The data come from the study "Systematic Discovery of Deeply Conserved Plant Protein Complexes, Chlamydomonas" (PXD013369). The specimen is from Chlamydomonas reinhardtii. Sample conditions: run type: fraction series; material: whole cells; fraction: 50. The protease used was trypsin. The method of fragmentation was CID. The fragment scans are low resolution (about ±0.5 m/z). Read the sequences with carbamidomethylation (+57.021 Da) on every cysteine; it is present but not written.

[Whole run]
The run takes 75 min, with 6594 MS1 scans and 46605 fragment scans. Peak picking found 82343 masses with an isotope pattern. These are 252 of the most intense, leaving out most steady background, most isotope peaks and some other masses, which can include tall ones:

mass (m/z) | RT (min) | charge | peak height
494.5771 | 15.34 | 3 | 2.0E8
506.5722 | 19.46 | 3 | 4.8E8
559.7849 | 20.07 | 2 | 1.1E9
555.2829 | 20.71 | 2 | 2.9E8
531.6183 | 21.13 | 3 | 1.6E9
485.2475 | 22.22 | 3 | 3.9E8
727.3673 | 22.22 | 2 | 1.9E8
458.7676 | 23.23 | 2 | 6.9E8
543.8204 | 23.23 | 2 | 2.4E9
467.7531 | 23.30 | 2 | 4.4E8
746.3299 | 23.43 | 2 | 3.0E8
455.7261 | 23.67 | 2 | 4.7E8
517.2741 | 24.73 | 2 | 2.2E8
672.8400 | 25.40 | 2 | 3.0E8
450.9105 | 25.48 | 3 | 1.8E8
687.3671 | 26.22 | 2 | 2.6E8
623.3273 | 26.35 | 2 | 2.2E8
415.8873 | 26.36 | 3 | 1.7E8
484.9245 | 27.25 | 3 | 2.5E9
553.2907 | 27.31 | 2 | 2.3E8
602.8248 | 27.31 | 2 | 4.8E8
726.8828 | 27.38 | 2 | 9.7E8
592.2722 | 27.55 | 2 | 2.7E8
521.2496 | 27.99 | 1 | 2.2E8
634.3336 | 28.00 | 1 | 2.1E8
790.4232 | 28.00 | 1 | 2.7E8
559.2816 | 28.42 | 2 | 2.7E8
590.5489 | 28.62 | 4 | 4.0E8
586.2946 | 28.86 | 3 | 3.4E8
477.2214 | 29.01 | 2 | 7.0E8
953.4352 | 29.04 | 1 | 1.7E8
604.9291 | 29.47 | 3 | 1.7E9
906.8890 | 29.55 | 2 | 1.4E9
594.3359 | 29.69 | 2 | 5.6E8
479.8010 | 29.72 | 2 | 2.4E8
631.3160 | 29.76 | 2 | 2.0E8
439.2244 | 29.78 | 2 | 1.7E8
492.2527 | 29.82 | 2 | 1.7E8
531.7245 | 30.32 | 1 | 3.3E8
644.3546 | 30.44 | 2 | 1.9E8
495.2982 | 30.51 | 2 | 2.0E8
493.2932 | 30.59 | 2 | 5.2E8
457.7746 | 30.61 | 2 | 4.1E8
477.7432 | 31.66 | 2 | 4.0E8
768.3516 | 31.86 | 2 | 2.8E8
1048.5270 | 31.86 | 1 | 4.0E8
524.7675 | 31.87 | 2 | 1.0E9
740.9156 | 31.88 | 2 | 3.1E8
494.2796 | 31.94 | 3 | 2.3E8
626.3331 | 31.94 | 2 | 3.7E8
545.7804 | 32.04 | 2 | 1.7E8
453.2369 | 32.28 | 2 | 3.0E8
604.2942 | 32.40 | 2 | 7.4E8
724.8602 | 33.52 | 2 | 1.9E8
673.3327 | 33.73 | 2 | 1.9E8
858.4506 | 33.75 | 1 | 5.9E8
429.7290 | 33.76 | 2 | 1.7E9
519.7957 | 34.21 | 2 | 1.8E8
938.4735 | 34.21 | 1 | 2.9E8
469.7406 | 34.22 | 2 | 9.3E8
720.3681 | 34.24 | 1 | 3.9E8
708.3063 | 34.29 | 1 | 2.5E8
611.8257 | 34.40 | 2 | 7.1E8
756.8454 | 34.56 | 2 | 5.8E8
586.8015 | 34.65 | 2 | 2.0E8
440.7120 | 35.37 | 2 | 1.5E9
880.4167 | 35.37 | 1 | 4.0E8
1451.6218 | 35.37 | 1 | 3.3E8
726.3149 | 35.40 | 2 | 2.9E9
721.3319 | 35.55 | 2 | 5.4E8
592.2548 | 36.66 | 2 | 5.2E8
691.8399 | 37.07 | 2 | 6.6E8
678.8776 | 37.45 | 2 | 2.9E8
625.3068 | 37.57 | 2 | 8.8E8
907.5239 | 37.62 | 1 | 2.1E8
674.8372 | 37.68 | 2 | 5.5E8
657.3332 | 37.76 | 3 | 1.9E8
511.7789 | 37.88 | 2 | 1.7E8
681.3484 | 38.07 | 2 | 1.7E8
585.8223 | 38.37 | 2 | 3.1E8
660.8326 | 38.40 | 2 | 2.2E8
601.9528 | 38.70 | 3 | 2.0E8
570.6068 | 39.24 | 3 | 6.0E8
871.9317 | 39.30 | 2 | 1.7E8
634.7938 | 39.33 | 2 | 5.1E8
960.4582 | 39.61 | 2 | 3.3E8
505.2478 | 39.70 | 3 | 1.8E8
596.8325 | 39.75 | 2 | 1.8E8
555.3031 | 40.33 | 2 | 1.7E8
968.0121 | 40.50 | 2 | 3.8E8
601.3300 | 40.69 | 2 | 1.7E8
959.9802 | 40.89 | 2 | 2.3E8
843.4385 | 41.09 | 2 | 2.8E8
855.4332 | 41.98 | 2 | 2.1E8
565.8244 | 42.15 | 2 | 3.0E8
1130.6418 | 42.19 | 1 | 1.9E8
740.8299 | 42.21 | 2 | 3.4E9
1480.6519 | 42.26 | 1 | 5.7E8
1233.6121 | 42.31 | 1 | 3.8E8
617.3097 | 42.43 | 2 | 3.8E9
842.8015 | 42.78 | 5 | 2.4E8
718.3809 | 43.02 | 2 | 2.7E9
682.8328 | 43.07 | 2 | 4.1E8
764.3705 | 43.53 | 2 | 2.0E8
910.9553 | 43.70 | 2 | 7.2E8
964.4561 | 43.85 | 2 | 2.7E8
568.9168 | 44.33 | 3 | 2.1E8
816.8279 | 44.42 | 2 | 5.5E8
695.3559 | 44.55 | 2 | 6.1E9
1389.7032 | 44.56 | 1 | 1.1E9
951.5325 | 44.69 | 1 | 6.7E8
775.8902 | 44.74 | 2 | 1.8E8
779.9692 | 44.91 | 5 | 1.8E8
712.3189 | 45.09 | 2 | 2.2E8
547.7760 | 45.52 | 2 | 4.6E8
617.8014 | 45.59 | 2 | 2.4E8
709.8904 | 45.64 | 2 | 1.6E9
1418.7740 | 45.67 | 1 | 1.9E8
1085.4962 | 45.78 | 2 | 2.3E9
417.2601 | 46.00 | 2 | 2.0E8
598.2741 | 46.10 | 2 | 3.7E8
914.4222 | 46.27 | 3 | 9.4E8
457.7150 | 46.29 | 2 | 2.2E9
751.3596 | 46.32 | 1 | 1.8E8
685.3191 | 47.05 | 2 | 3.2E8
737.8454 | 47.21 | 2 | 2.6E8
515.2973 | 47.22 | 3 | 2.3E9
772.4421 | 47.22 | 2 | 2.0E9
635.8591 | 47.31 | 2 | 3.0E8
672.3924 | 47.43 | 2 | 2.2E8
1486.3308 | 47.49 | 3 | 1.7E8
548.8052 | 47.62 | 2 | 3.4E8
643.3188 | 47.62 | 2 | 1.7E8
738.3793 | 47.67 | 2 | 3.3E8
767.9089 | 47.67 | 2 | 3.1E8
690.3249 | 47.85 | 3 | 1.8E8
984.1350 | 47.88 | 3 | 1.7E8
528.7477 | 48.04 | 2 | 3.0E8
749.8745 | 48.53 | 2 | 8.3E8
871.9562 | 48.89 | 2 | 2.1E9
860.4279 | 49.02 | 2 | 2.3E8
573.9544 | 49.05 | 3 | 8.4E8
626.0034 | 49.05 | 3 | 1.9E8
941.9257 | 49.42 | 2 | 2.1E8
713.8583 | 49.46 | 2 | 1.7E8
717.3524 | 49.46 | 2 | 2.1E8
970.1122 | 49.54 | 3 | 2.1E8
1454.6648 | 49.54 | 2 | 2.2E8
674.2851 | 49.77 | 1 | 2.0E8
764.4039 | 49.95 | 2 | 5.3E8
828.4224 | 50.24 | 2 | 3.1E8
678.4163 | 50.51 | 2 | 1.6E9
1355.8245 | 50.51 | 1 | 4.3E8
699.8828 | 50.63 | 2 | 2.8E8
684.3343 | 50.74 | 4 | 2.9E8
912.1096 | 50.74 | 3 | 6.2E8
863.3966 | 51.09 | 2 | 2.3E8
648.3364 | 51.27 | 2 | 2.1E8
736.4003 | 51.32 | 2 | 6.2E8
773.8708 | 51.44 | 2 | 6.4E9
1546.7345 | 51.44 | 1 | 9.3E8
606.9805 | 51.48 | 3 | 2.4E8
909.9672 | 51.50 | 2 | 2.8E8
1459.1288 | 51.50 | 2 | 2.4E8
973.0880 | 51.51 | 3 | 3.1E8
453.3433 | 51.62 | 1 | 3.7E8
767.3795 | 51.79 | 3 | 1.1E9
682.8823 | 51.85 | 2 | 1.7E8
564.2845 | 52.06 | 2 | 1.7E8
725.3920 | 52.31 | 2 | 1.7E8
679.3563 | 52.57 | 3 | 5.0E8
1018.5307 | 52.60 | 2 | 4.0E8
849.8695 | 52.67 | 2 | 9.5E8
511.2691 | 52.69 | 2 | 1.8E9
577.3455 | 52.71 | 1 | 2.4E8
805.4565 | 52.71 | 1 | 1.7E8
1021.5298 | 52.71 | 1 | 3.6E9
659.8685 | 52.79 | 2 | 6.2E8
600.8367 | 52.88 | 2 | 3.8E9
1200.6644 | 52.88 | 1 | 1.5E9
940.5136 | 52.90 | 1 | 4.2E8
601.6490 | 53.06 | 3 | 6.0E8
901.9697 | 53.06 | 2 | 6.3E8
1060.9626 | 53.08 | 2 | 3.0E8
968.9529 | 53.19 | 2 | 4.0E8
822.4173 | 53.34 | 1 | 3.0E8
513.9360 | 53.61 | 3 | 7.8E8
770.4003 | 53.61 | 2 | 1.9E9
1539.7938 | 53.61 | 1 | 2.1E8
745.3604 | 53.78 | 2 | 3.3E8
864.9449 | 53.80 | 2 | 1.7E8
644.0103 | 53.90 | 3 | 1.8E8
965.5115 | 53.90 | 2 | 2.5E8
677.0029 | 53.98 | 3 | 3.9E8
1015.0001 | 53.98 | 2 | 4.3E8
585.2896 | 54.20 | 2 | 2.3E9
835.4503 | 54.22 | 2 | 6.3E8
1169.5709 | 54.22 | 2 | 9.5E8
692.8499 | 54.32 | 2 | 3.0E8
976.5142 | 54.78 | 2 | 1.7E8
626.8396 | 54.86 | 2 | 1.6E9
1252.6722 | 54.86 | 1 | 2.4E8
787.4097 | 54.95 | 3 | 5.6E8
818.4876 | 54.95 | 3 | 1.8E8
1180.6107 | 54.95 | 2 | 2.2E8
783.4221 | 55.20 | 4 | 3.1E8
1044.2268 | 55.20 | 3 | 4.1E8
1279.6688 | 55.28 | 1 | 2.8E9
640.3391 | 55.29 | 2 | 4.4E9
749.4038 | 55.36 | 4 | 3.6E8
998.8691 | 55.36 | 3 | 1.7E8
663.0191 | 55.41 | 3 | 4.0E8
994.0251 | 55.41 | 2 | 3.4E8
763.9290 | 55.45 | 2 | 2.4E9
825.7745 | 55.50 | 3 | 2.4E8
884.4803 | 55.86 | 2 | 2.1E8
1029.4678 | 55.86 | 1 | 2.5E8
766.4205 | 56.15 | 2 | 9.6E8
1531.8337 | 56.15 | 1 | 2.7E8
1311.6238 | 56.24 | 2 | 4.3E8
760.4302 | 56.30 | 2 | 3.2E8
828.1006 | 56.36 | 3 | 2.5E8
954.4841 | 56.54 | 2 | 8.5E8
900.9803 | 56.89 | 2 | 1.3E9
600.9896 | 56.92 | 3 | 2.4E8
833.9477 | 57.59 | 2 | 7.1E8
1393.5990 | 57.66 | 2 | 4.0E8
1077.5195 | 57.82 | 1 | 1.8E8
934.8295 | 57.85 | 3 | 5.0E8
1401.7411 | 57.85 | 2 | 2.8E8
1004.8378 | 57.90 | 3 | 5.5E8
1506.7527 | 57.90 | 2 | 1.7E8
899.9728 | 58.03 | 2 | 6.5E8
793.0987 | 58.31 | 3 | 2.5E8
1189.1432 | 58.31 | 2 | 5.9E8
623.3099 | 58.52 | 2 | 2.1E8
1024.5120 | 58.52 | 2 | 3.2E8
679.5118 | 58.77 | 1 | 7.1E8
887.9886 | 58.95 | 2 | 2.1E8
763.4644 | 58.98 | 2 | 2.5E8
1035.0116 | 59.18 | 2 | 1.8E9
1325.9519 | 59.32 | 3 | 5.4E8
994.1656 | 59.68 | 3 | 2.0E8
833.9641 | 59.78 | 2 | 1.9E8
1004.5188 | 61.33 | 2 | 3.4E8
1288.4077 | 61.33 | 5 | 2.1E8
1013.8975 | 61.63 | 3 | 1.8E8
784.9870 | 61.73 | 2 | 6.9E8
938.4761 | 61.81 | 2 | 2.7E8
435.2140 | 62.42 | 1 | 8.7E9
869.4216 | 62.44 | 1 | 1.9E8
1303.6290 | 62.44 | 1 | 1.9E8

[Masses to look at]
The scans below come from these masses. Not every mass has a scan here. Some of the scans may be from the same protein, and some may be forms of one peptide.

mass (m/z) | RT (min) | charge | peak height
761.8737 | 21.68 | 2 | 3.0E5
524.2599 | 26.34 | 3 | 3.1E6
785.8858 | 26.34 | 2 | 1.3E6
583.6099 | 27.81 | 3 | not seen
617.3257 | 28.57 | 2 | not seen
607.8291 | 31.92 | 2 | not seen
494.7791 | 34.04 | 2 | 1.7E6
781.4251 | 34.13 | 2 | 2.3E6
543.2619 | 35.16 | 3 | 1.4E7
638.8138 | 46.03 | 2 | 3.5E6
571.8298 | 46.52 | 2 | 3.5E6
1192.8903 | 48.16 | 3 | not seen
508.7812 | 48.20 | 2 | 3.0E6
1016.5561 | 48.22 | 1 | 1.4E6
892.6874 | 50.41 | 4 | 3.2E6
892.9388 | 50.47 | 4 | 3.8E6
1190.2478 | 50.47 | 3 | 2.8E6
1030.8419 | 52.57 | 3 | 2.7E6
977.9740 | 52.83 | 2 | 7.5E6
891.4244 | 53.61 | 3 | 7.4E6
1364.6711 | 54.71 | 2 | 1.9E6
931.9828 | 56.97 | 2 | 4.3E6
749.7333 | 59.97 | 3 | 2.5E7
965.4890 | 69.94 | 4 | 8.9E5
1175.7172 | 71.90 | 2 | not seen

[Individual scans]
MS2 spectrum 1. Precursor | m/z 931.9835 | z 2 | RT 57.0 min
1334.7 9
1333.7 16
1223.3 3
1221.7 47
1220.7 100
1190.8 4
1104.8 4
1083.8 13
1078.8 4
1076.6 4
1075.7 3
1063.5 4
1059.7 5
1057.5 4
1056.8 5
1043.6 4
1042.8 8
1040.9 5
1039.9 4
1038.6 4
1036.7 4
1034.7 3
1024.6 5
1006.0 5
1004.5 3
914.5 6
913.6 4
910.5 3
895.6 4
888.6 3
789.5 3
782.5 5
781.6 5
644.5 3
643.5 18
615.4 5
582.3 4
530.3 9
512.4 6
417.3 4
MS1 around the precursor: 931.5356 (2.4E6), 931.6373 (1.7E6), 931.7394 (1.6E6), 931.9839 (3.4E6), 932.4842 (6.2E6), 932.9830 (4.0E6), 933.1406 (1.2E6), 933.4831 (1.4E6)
Marked peaks:
mz,ion
582.3,y4
782.5,y6 +TV
895.6,y7 +I
1024.6,y8 +E
1220.7,y10 +PV
1333.7,y11 +I
781.6,y13++ +DI
417.3,b4
530.3,b5 +I
643.5,b6 +I
512.4,b5-H2O
615.4,a6
644.5,b6 13C
1221.7,y10 13C
1334.7,y11 13C
Peptide: MIGDIIPVEITVYEDR, very high

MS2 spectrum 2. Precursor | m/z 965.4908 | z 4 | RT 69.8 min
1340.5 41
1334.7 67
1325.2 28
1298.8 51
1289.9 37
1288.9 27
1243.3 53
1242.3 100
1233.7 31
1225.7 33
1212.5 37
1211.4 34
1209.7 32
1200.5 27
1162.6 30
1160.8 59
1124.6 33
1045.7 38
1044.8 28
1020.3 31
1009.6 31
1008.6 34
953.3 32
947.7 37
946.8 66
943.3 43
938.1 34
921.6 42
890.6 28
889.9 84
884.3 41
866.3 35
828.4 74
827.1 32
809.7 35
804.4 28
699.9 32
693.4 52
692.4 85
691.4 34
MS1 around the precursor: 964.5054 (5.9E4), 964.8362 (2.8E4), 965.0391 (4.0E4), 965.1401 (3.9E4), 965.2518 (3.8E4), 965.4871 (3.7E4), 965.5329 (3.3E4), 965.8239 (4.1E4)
Marked peaks: -
Peptide: unidentified

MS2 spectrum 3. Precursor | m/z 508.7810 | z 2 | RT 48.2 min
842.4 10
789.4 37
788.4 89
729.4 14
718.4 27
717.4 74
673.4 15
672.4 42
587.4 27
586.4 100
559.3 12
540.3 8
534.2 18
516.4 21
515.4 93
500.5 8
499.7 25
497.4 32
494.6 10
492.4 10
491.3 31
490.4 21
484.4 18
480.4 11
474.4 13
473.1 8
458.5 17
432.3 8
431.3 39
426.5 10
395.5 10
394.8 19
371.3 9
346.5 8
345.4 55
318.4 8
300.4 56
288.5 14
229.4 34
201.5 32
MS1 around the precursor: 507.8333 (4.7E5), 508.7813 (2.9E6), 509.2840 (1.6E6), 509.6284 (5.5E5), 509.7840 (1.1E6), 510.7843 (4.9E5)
Marked peaks:
mz,ion
288.5,y2 +LR
345.4,y3 +G
458.5,y4 +I
515.4,y5 +G
586.4,y6 +A
717.4,y7 +M
788.4,y8 +A
394.8,y8++
229.4,b2 +DL
300.4,b3 +A
431.3,b4 +M
559.3,b6 +AG
672.4,b7 +I
729.4,b8 +G
842.4,b9 +L
484.4,b5-H2O
499.7,precursor-H2O++
432.3,b4 13C
516.4,y5 13C
587.4,y6 13C
673.4,b7 13C
718.4,y7 13C
789.4,y8 13C
Peptide: DLAMAGIGLR, very high

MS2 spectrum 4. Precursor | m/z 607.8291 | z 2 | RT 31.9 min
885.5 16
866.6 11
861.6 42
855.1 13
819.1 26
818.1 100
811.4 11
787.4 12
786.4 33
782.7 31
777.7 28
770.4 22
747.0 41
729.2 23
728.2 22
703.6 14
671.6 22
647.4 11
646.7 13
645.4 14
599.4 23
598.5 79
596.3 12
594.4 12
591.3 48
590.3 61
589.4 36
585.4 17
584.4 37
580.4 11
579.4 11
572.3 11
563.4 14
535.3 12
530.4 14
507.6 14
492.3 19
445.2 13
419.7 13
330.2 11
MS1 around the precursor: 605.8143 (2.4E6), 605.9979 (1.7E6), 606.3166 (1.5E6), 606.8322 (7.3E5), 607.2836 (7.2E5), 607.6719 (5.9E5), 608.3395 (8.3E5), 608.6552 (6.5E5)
Marked peaks:
mz,ion
729.2,y8
786.4,y9 +G
885.5,y10 +V
330.2,b3 +SLE
598.5,precursor-H2O++
787.4,y9 13C
Peptide: SLEVGGGAANLAR, high

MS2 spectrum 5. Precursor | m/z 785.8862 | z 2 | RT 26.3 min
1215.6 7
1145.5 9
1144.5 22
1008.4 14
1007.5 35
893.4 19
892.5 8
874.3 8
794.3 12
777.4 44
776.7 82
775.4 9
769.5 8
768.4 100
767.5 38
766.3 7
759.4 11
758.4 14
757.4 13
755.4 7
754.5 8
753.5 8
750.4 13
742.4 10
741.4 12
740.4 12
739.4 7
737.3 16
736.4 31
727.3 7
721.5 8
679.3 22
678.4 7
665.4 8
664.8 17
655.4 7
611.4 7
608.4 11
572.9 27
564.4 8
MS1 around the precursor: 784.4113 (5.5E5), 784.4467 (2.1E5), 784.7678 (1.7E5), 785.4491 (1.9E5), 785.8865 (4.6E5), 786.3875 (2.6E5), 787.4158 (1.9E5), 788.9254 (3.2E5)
Marked peaks:
mz,ion
679.3,y6
794.3,y7 +D
893.4,y8 +V
1007.5,y9 +N
1144.5,y10 +H
572.9,y10++
1215.6,y11 +A
608.4,y11++
664.8,y12++ +L
721.5,y13++ +I
564.4,b5
678.4,b6 +N
892.5,b8 +VD
874.3,b8-H2O
776.7,precursor-H2O++
1008.4,y9 13C
1145.5,y10 13C
Peptide: EILAHNVDTNMSAR, very high

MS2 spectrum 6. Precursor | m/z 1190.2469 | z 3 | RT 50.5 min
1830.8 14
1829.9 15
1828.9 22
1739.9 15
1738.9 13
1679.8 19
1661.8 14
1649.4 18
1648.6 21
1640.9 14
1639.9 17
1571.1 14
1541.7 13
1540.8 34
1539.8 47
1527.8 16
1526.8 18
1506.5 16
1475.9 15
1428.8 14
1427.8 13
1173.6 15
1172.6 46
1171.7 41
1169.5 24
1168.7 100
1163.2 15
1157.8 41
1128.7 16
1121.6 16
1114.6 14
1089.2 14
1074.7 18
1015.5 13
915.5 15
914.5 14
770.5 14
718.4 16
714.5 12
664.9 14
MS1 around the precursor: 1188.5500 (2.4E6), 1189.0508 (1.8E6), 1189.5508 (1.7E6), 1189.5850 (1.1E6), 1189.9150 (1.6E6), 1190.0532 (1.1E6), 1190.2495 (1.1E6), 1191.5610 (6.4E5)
Marked peaks:
mz,ion
914.5,y8
1114.6,y10 +SL
1539.8,y14
770.5,y14++
1828.9,y16 +CE
1506.5,y27++
1015.5,b9
1128.7,b10 +I
664.9,b12++ +AE
1427.8,b13 +V
714.5,b13++
1526.8,b14 +V
1639.9,b15 +I
1738.9,b16 +V
1648.6,b30++
1171.7,a11
1571.1,y28++ or b29-H2O++
1428.8,b13 13C
1527.8,b14 13C
1540.8,y14 13C
1640.9,b15 13C
1739.9,b16 13C
1829.9,y16 13C
Peptide: KAVQESENEIAEVVIVCEPEQASLMM(ox)GGLHPR via the M+2 peak, low; or KAVQESENEIAEVVIVCEPEQASLM(ox)MGGLHPR via the M+2 peak, low
These differ only in where the modification sits.

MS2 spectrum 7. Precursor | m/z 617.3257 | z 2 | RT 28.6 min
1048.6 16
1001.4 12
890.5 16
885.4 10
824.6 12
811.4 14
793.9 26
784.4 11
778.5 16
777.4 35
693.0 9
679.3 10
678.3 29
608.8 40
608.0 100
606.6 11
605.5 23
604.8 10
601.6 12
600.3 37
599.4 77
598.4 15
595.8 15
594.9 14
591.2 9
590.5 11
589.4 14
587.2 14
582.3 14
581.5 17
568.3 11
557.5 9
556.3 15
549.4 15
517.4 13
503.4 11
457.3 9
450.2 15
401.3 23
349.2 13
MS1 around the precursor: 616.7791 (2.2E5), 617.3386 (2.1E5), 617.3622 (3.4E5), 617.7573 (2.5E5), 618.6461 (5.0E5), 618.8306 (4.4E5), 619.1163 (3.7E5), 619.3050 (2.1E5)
Marked peaks:
mz,ion
349.2,y3 +SSR
450.2,y4 +T
549.4,y5 +V
678.3,y6 +E
777.4,y7 +V
890.5,y8 +L
1048.6,y10 +SA
457.3,b5
556.3,b6 +V
784.4,b8 +EV
885.4,b9 +T
608.0,precursor-H2O++
679.3,y6 13C
778.5,y7 13C
Peptide: GQSALVEVTSSR, very high

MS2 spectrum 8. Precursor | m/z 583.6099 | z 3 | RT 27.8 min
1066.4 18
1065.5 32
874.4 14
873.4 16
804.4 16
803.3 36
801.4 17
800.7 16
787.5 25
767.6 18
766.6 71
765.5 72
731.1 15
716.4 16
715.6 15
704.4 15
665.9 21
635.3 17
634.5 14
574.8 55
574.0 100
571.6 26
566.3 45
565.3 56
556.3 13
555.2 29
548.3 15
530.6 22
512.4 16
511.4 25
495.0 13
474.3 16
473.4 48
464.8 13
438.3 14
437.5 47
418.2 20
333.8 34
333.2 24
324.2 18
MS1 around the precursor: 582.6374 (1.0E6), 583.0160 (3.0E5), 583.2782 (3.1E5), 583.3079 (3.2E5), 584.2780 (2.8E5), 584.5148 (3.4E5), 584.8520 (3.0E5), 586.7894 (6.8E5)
Marked peaks:
mz,ion
418.2,y3 +QDR
555.2,y4 +H
473.4,y7++ +FDQ
530.6,y8++ +D
715.6,y11++ +VRD
765.5,y12++ +V
800.7,y13++ +A
803.3,b7
1065.5,b9 +FD
665.9,b11++ +QH
787.5,b13++ +QD
556.3,y4 13C
804.4,b7 13C
1066.4,b9 13C
Peptide: FAVVRDDFDQHQDR via the M+1 peak, very high

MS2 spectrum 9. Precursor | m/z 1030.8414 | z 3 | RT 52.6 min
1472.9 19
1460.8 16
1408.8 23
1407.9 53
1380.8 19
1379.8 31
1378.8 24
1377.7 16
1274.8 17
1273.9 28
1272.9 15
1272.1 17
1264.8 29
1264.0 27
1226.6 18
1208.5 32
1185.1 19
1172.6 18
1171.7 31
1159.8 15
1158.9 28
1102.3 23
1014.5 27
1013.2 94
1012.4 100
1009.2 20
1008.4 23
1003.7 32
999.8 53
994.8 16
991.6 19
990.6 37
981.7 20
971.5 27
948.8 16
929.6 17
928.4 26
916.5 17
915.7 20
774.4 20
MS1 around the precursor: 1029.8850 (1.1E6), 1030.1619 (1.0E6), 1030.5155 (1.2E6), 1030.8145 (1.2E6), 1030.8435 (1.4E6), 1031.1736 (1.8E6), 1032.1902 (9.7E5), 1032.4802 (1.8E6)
Marked peaks:
mz,ion
928.4,y8
1171.7,y11 +GSV
1102.3,y20++
1158.9,y21++ +I
1208.5,y22++ +V
1272.1,y23++ +Q
1407.9,y26++ +GDV
774.4,b7
929.6,y8 13C
1172.6,y11 13C
Peptide: FKGDVQVIDFSSITSMYGSVHCASQVVK via the M+1 peak, high

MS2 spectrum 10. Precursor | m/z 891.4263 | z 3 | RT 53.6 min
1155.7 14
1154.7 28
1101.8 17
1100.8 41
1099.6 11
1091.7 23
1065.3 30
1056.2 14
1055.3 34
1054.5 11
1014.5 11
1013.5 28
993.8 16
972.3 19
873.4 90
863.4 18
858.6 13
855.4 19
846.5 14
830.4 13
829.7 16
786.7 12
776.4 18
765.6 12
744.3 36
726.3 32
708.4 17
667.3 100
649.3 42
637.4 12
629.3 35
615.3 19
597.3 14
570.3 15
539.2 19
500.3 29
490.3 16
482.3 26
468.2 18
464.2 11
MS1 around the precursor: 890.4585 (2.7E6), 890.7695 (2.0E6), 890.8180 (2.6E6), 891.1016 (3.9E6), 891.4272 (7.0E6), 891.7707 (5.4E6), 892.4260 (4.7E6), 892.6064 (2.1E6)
Marked peaks:
mz,ion
490.3,y4
637.4,y5 +F
1013.5,y9
972.3,y17++
1065.3,y19++ +GE
1100.8,y20++ +A
1099.6,b11
765.6,b15++
830.4,b16++ +E
858.6,b17++ +G
1091.7,b21++ or y20-H2O++
1014.5,y9 13C
Peptide: LGMAVAGEIKEPGYLEGGDFFPMSR via the M+1 peak, high

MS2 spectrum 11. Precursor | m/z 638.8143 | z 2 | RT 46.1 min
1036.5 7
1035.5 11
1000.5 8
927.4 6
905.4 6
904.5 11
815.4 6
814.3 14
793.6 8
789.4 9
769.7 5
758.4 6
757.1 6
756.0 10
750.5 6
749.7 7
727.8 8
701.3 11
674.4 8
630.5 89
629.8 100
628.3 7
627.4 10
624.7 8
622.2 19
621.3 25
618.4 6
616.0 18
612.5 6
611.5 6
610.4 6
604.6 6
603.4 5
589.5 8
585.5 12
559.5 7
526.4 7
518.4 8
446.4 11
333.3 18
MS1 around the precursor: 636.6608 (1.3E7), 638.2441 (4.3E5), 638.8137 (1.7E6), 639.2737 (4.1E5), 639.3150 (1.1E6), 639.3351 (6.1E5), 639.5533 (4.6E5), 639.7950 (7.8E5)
Marked peaks:
mz,ion
333.3,y3 +GTR
446.4,y4 +L
559.5,y5 +L
674.4,y6 +D
789.4,y7 +D
904.5,y8 +D
1035.5,y9 +M
518.4,y9++
701.3,b6-NH3
814.3,b7-NH3
927.4,b8-NH3
629.8,precursor-H2O++
815.4,b7-NH3 13C
905.4,y8 13C
1036.5,y9 13C
Peptide: QLMDDDLLGTR, very high

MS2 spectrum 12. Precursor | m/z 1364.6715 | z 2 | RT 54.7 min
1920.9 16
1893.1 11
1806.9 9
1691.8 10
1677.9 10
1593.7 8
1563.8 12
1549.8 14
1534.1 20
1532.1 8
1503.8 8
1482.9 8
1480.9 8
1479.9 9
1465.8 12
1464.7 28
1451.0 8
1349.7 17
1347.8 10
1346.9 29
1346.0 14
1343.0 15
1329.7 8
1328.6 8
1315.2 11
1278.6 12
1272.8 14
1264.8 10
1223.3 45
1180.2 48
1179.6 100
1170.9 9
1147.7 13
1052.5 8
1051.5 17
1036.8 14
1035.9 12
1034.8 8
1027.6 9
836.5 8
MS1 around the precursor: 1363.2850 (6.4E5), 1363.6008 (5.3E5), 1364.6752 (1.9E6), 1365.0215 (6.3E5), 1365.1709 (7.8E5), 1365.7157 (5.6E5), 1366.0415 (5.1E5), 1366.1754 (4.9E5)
Marked peaks:
mz,ion
836.5,y6
1051.5,y8 +SQ
1179.6,y9 +Q
1278.6,y10 +V
1349.7,y11 +A
1464.7,y12 +D
1563.8,y13 +V
1691.8,y14 +Q
1806.9,y15 +D
1920.9,y16 +N
1223.3,y22++
1272.8,y23++ +V
1264.8,b13
1451.0,b15 +DA
1549.8,b16 +V
1677.9,b17 +Q
1893.1,b19 +SQ
1147.7,b12-H2O
1052.5,y8 13C
1465.8,y12 13C
Peptide: LAVSPGLGINDQVDAVQSQWTQDMR, very high

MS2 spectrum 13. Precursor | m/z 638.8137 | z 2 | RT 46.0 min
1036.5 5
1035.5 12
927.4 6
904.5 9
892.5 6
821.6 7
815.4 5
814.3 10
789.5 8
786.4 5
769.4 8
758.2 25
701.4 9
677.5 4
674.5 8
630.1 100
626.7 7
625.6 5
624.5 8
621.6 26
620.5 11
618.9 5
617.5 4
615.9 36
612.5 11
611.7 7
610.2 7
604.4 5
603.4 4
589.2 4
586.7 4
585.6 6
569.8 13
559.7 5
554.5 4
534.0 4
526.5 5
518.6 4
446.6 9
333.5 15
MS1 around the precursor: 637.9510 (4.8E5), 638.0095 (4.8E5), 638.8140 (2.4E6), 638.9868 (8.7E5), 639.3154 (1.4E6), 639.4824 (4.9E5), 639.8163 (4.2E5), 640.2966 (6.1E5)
The same precursor as scan 11 and at about the same time. Shared peaks include that scan's y3, y4, y6, y7, y8, y9 and y9++.
Marked peaks:
mz,ion
333.5,y3 +GTR
446.6,y4 +L
674.5,y6 +DL
789.5,y7 +D
904.5,y8 +D
1035.5,y9 +M
518.6,y9++
603.4,b5
701.4,b6-NH3
814.3,b7-NH3
927.4,b8-NH3
630.1,precursor-H2O++
815.4,b7-NH3 13C
1036.5,y9 13C
Peptide: QLMDDDLLGTR, very high

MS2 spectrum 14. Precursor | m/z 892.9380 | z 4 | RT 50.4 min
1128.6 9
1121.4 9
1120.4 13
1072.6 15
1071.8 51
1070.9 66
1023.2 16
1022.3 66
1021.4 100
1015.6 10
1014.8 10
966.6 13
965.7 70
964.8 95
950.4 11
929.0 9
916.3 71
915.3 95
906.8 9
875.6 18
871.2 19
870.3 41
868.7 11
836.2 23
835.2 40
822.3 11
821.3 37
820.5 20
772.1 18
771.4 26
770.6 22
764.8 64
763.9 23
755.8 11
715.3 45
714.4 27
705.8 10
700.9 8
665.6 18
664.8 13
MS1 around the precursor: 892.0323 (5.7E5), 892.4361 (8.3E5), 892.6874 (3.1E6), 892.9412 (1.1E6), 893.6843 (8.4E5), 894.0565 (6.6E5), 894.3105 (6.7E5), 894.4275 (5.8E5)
Marked peaks:
mz,ion
770.6,y14++
915.3,y16++ +CE
964.8,y17++ +V
1021.4,y18++ +I
1070.9,y19++ +V
1120.4,y20++ +V
1015.6,b9
1128.6,b10 +I
664.8,b12++ +AE
763.9,b14++ +VV
820.5,b15++ +I
870.3,b16++ +V
950.4,b17++ +C
1014.8,b18++ +E
714.4,b13++ or y19+++
Peptide: KAVQESENEIAEVVIVCEPEQASLM(ox)MGGLHPR via the M+2 peak, very low; or KAVQESENEIAEVVIVCEPEQASLMM(ox)GGLHPR via the M+2 peak, very low; or KAVQESENEIAEVVIVCEPEQ(deam)ASLM(ox)MGGLHPR via the M+1 peak, very low

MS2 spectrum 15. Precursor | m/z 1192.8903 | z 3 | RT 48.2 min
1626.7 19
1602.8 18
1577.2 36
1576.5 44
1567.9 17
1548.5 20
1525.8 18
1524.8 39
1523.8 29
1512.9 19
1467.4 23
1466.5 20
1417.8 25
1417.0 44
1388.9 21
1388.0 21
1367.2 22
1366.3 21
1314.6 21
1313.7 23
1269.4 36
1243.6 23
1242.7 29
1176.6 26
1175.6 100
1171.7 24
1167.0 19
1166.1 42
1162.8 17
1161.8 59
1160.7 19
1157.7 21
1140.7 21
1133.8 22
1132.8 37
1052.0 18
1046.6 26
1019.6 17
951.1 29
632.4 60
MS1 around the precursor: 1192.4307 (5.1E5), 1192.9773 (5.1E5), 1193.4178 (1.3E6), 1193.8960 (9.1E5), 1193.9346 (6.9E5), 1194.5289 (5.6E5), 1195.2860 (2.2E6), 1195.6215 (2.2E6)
Marked peaks:
mz,ion
1046.6,y9
1242.7,y11 +PV
1019.6,y18++
1132.8,y20++ +PE
1269.4,y23++ +GSE
1366.3,y25++ +GH
1417.0,y26++ +T
1466.5,y27++ +V
1576.5,y29++ +GY
1313.7,b14
1243.6,y11 13C
1314.6,b14 13C
Peptide: AAALVGYVTGHGSEPEAGCAEFCPVSHTLYVNGR, high

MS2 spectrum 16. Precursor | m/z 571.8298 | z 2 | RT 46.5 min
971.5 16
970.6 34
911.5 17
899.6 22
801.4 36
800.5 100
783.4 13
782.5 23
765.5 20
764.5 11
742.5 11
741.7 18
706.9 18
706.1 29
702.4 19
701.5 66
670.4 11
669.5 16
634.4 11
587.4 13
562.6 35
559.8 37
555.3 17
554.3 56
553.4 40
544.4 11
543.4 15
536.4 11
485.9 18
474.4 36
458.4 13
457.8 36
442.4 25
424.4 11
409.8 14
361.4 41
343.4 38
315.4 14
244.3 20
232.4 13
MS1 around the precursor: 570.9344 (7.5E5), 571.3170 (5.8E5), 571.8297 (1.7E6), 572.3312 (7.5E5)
Marked peaks:
mz,ion
232.4,y2 +GR
361.4,y3 +E
474.4,y4 +L
587.4,y5 +L
701.5,y6 +N
800.5,y7 +V
899.6,y8 +V
970.6,y9 +A
485.9,y9++
244.3,b3 +TAA
343.4,b4 +V
442.4,b5 +V
669.5,b7 +NL
782.5,b8 +L
911.5,b9 +E
424.4,b5-H2O
764.5,b8-H2O
765.5,b8-NH3
315.4,a4
562.6,precursor-H2O++
702.4,y6 13C
783.4,b8 13C
801.4,y7 13C
971.5,y9 13C
Peptide: TAAVVNLLEGR, very high

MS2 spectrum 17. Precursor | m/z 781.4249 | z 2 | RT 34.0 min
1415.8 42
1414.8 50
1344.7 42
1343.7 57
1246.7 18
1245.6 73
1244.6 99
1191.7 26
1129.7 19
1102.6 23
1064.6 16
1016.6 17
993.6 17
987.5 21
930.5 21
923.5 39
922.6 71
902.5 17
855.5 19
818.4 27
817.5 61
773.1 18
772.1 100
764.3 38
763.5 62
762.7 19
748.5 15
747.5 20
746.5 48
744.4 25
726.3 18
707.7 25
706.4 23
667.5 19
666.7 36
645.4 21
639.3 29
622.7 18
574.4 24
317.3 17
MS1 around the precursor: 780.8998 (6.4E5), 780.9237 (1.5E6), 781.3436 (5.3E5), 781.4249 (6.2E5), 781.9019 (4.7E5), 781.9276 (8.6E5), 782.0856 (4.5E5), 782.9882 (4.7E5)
Marked peaks:
mz,ion
317.3,y3 +VAK
855.5,y8
706.4,b6
902.5,b8 +PV
1016.6,b9 +N
1129.7,b10 +I
1244.6,b11 +D
1343.7,b12 +V
1414.8,b13 +A
993.6,y9-H2O
772.1,precursor-H2O++
1245.6,b11 13C
1344.7,b12 13C
1415.8,b13 13C
Peptide: GSLYERPVNIDVAK via the M+1 peak, very high

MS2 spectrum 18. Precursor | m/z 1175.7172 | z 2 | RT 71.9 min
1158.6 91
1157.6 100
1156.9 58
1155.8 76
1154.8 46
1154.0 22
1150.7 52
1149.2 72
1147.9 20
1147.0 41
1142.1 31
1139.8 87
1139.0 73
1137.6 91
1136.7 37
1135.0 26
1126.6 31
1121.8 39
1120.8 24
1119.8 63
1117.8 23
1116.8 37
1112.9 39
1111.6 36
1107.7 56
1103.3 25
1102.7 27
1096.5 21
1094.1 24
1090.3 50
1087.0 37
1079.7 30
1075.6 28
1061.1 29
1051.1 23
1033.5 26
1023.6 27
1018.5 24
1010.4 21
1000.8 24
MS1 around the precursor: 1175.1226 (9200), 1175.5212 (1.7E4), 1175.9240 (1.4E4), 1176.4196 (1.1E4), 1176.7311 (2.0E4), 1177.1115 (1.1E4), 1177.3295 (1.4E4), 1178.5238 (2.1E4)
Marked peaks: -
Peptide: unassigned

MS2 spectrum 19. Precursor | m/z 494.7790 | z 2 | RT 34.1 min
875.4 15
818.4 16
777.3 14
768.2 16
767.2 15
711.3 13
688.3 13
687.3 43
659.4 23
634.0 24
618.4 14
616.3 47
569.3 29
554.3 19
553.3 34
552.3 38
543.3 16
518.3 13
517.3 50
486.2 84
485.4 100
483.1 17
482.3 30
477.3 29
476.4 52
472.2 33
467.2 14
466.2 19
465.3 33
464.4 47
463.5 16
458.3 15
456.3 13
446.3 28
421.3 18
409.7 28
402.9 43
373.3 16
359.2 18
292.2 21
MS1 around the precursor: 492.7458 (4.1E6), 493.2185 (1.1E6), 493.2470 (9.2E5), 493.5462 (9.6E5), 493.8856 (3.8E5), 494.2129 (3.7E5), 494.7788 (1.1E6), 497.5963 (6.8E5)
Marked peaks:
mz,ion
446.3,y4
517.3,y5 +A
616.3,y6 +V
687.3,y7 +A
818.4,y8 +M
409.7,y8++
875.4,y9 +G
373.3,b4
472.2,b5 +V
543.3,b6 +A
711.3,b8-H2O
485.4,precursor-H2O++
518.3,y5 13C
688.3,y7 13C
Peptide: LGMAVAGEIK, very high

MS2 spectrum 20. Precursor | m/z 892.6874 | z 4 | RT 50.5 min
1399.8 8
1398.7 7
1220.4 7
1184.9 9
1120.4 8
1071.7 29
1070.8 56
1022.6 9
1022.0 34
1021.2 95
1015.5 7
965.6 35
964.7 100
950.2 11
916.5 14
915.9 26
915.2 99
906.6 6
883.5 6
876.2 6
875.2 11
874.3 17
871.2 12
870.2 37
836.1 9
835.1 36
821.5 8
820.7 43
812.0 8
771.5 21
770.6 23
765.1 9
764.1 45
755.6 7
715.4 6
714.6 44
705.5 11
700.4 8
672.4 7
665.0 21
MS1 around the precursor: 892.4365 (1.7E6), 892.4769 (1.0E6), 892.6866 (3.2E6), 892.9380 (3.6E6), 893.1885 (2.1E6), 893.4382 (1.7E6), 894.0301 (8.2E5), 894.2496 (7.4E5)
Marked peaks:
mz,ion
770.6,y14++
835.1,y15++ +E
915.2,y16++ +C
964.7,y17++ +V
1021.2,y18++ +I
1070.8,y19++ +V
1120.4,y20++ +V
1184.9,y21++ +E
1220.4,y22++ +A
1015.5,b9
665.0,b12++ +IAE
714.6,b13++ +V
764.1,b14++ +V
820.7,b15++ +I
870.2,b16++ +V
950.2,b17++ +C
1399.8,a13
Peptide: KAVQESENEIAEVVIVCEPEQASLMM(ox)GGLHPR via the M+1 peak, low; or KAVQESENEIAEVVIVCEPEQASLM(ox)MGGLHPR via the M+1 peak, low
These differ only in where the modification sits.

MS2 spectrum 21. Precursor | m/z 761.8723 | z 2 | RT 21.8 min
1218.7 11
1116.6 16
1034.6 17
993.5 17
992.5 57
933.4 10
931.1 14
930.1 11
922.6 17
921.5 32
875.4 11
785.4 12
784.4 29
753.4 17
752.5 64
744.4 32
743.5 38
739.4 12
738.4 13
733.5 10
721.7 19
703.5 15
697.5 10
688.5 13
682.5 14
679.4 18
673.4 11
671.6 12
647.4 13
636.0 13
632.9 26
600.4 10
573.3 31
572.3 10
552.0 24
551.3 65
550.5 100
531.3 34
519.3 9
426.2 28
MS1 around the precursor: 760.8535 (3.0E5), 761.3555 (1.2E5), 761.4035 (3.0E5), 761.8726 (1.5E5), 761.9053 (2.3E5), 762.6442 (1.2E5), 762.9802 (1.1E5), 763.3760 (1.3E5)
Marked peaks:
mz,ion
531.3,y5
992.5,b8
1218.7,b10 +PE
784.4,y7-H2O
752.5,precursor-H2O++
785.4,y7-H2O 13C
993.5,b8 13C
Peptide: LVDEYTRDPETGK, high

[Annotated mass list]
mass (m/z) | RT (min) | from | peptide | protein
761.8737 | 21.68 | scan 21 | LVDEYTRDPETGK | Arginine deiminase (A0A2K3DGF0)
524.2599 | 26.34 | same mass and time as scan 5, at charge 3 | EILAHNVDTNMSAR | Arginine deiminase (A0A2K3DGF0)
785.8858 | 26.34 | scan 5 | EILAHNVDTNMSAR | Arginine deiminase (A0A2K3DGF0)
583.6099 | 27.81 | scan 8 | FAVVRDDFDQHQDR via the M+1 peak | Arginine deiminase (A0A2K3DGF0)
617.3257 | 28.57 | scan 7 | GQSALVEVTSSR | Tr-type G domain-containing protein (A0A2K3CZ89)
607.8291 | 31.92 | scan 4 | SLEVGGGAANLAR | Tr-type G domain-containing protein (A0A2K3CZ89)
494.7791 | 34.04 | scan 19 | LGMAVAGEIK | Arginine deiminase (A0A2K3DGF0)
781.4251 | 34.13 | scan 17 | GSLYERPVNIDVAK via the M+1 peak | Arginine deiminase (A0A2K3DGF0)
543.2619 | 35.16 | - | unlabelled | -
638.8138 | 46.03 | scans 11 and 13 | QLMDDDLLGTR | Arginine deiminase (A0A2K3DGF0)
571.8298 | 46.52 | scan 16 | TAAVVNLLEGR | Arginine deiminase (A0A2K3DGF0)
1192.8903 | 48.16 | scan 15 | AAALVGYVTGHGSEPEAGCAEFCPVSHTLYVNGR | Peptide-N-glycosidase F N-terminal domain-containing protein (A0A2K3D997)
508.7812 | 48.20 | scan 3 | DLAMAGIGLR | Arginine deiminase (A0A2K3DGF0)
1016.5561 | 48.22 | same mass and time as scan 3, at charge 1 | DLAMAGIGLR | Arginine deiminase (A0A2K3DGF0)
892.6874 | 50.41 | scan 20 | KAVQESENEIAEVVIVCEPEQASLMM(ox)GGLHPR via the M+1 peak (site uncertain) | Arginine deiminase (A0A2K3DGF0)
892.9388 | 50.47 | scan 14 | KAVQESENEIAEVVIVCEPEQASLM(ox)MGGLHPR via the M+2 peak (modification uncertain) | Arginine deiminase (A0A2K3DGF0)
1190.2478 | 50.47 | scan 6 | KAVQESENEIAEVVIVCEPEQASLMM(ox)GGLHPR via the M+2 peak (site uncertain) | Arginine deiminase (A0A2K3DGF0)
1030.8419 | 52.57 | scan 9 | FKGDVQVIDFSSITSMYGSVHCASQVVK via the M+1 peak | Arginine deiminase (A0A2K3DGF0)
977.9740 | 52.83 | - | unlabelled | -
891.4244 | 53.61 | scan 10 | LGMAVAGEIKEPGYLEGGDFFPMSR via the M+1 peak | Arginine deiminase (A0A2K3DGF0)
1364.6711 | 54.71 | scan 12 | LAVSPGLGINDQVDAVQSQWTQDMR | Peptide-N-glycosidase F N-terminal domain-containing protein (A0A2K3D997)
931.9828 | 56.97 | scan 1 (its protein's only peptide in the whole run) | MIGDIIPVEITVYEDR | Large ribosomal subunit protein uL11c (A8ICE4) (rests on one peptide)
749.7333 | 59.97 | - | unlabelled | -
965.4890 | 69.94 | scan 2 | unlabelled | -
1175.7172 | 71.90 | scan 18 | unlabelled | -

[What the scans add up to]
- Scans 3, 5, 6, 8, 9, 10, 11, 13, 14, 16, 17, 19, 20 and 21: 11 peptides of Arginine deiminase (CHLRE_08g360350v5, A0A2K3DGF0). These scans cover residues 36-92, 114-127, 208-242, 250-260, 262-275, 306-318 and 379-406 of its 411 residues.
- Scans 4 and 7: 2 peptides of Tr-type G domain-containing protein (CHLRE_13g565750v5, A0A2K3CZ89). These scans cover residues 567-579 and 682-693 of its 728 residues.
- Scans 12 and 15: 2 peptides of Peptide-N-glycosidase F N-terminal domain-containing protein (CHLRE_10g422500v5, A0A2K3D997). These scans cover residues 72-96 and 876-909 of its 1025 residues.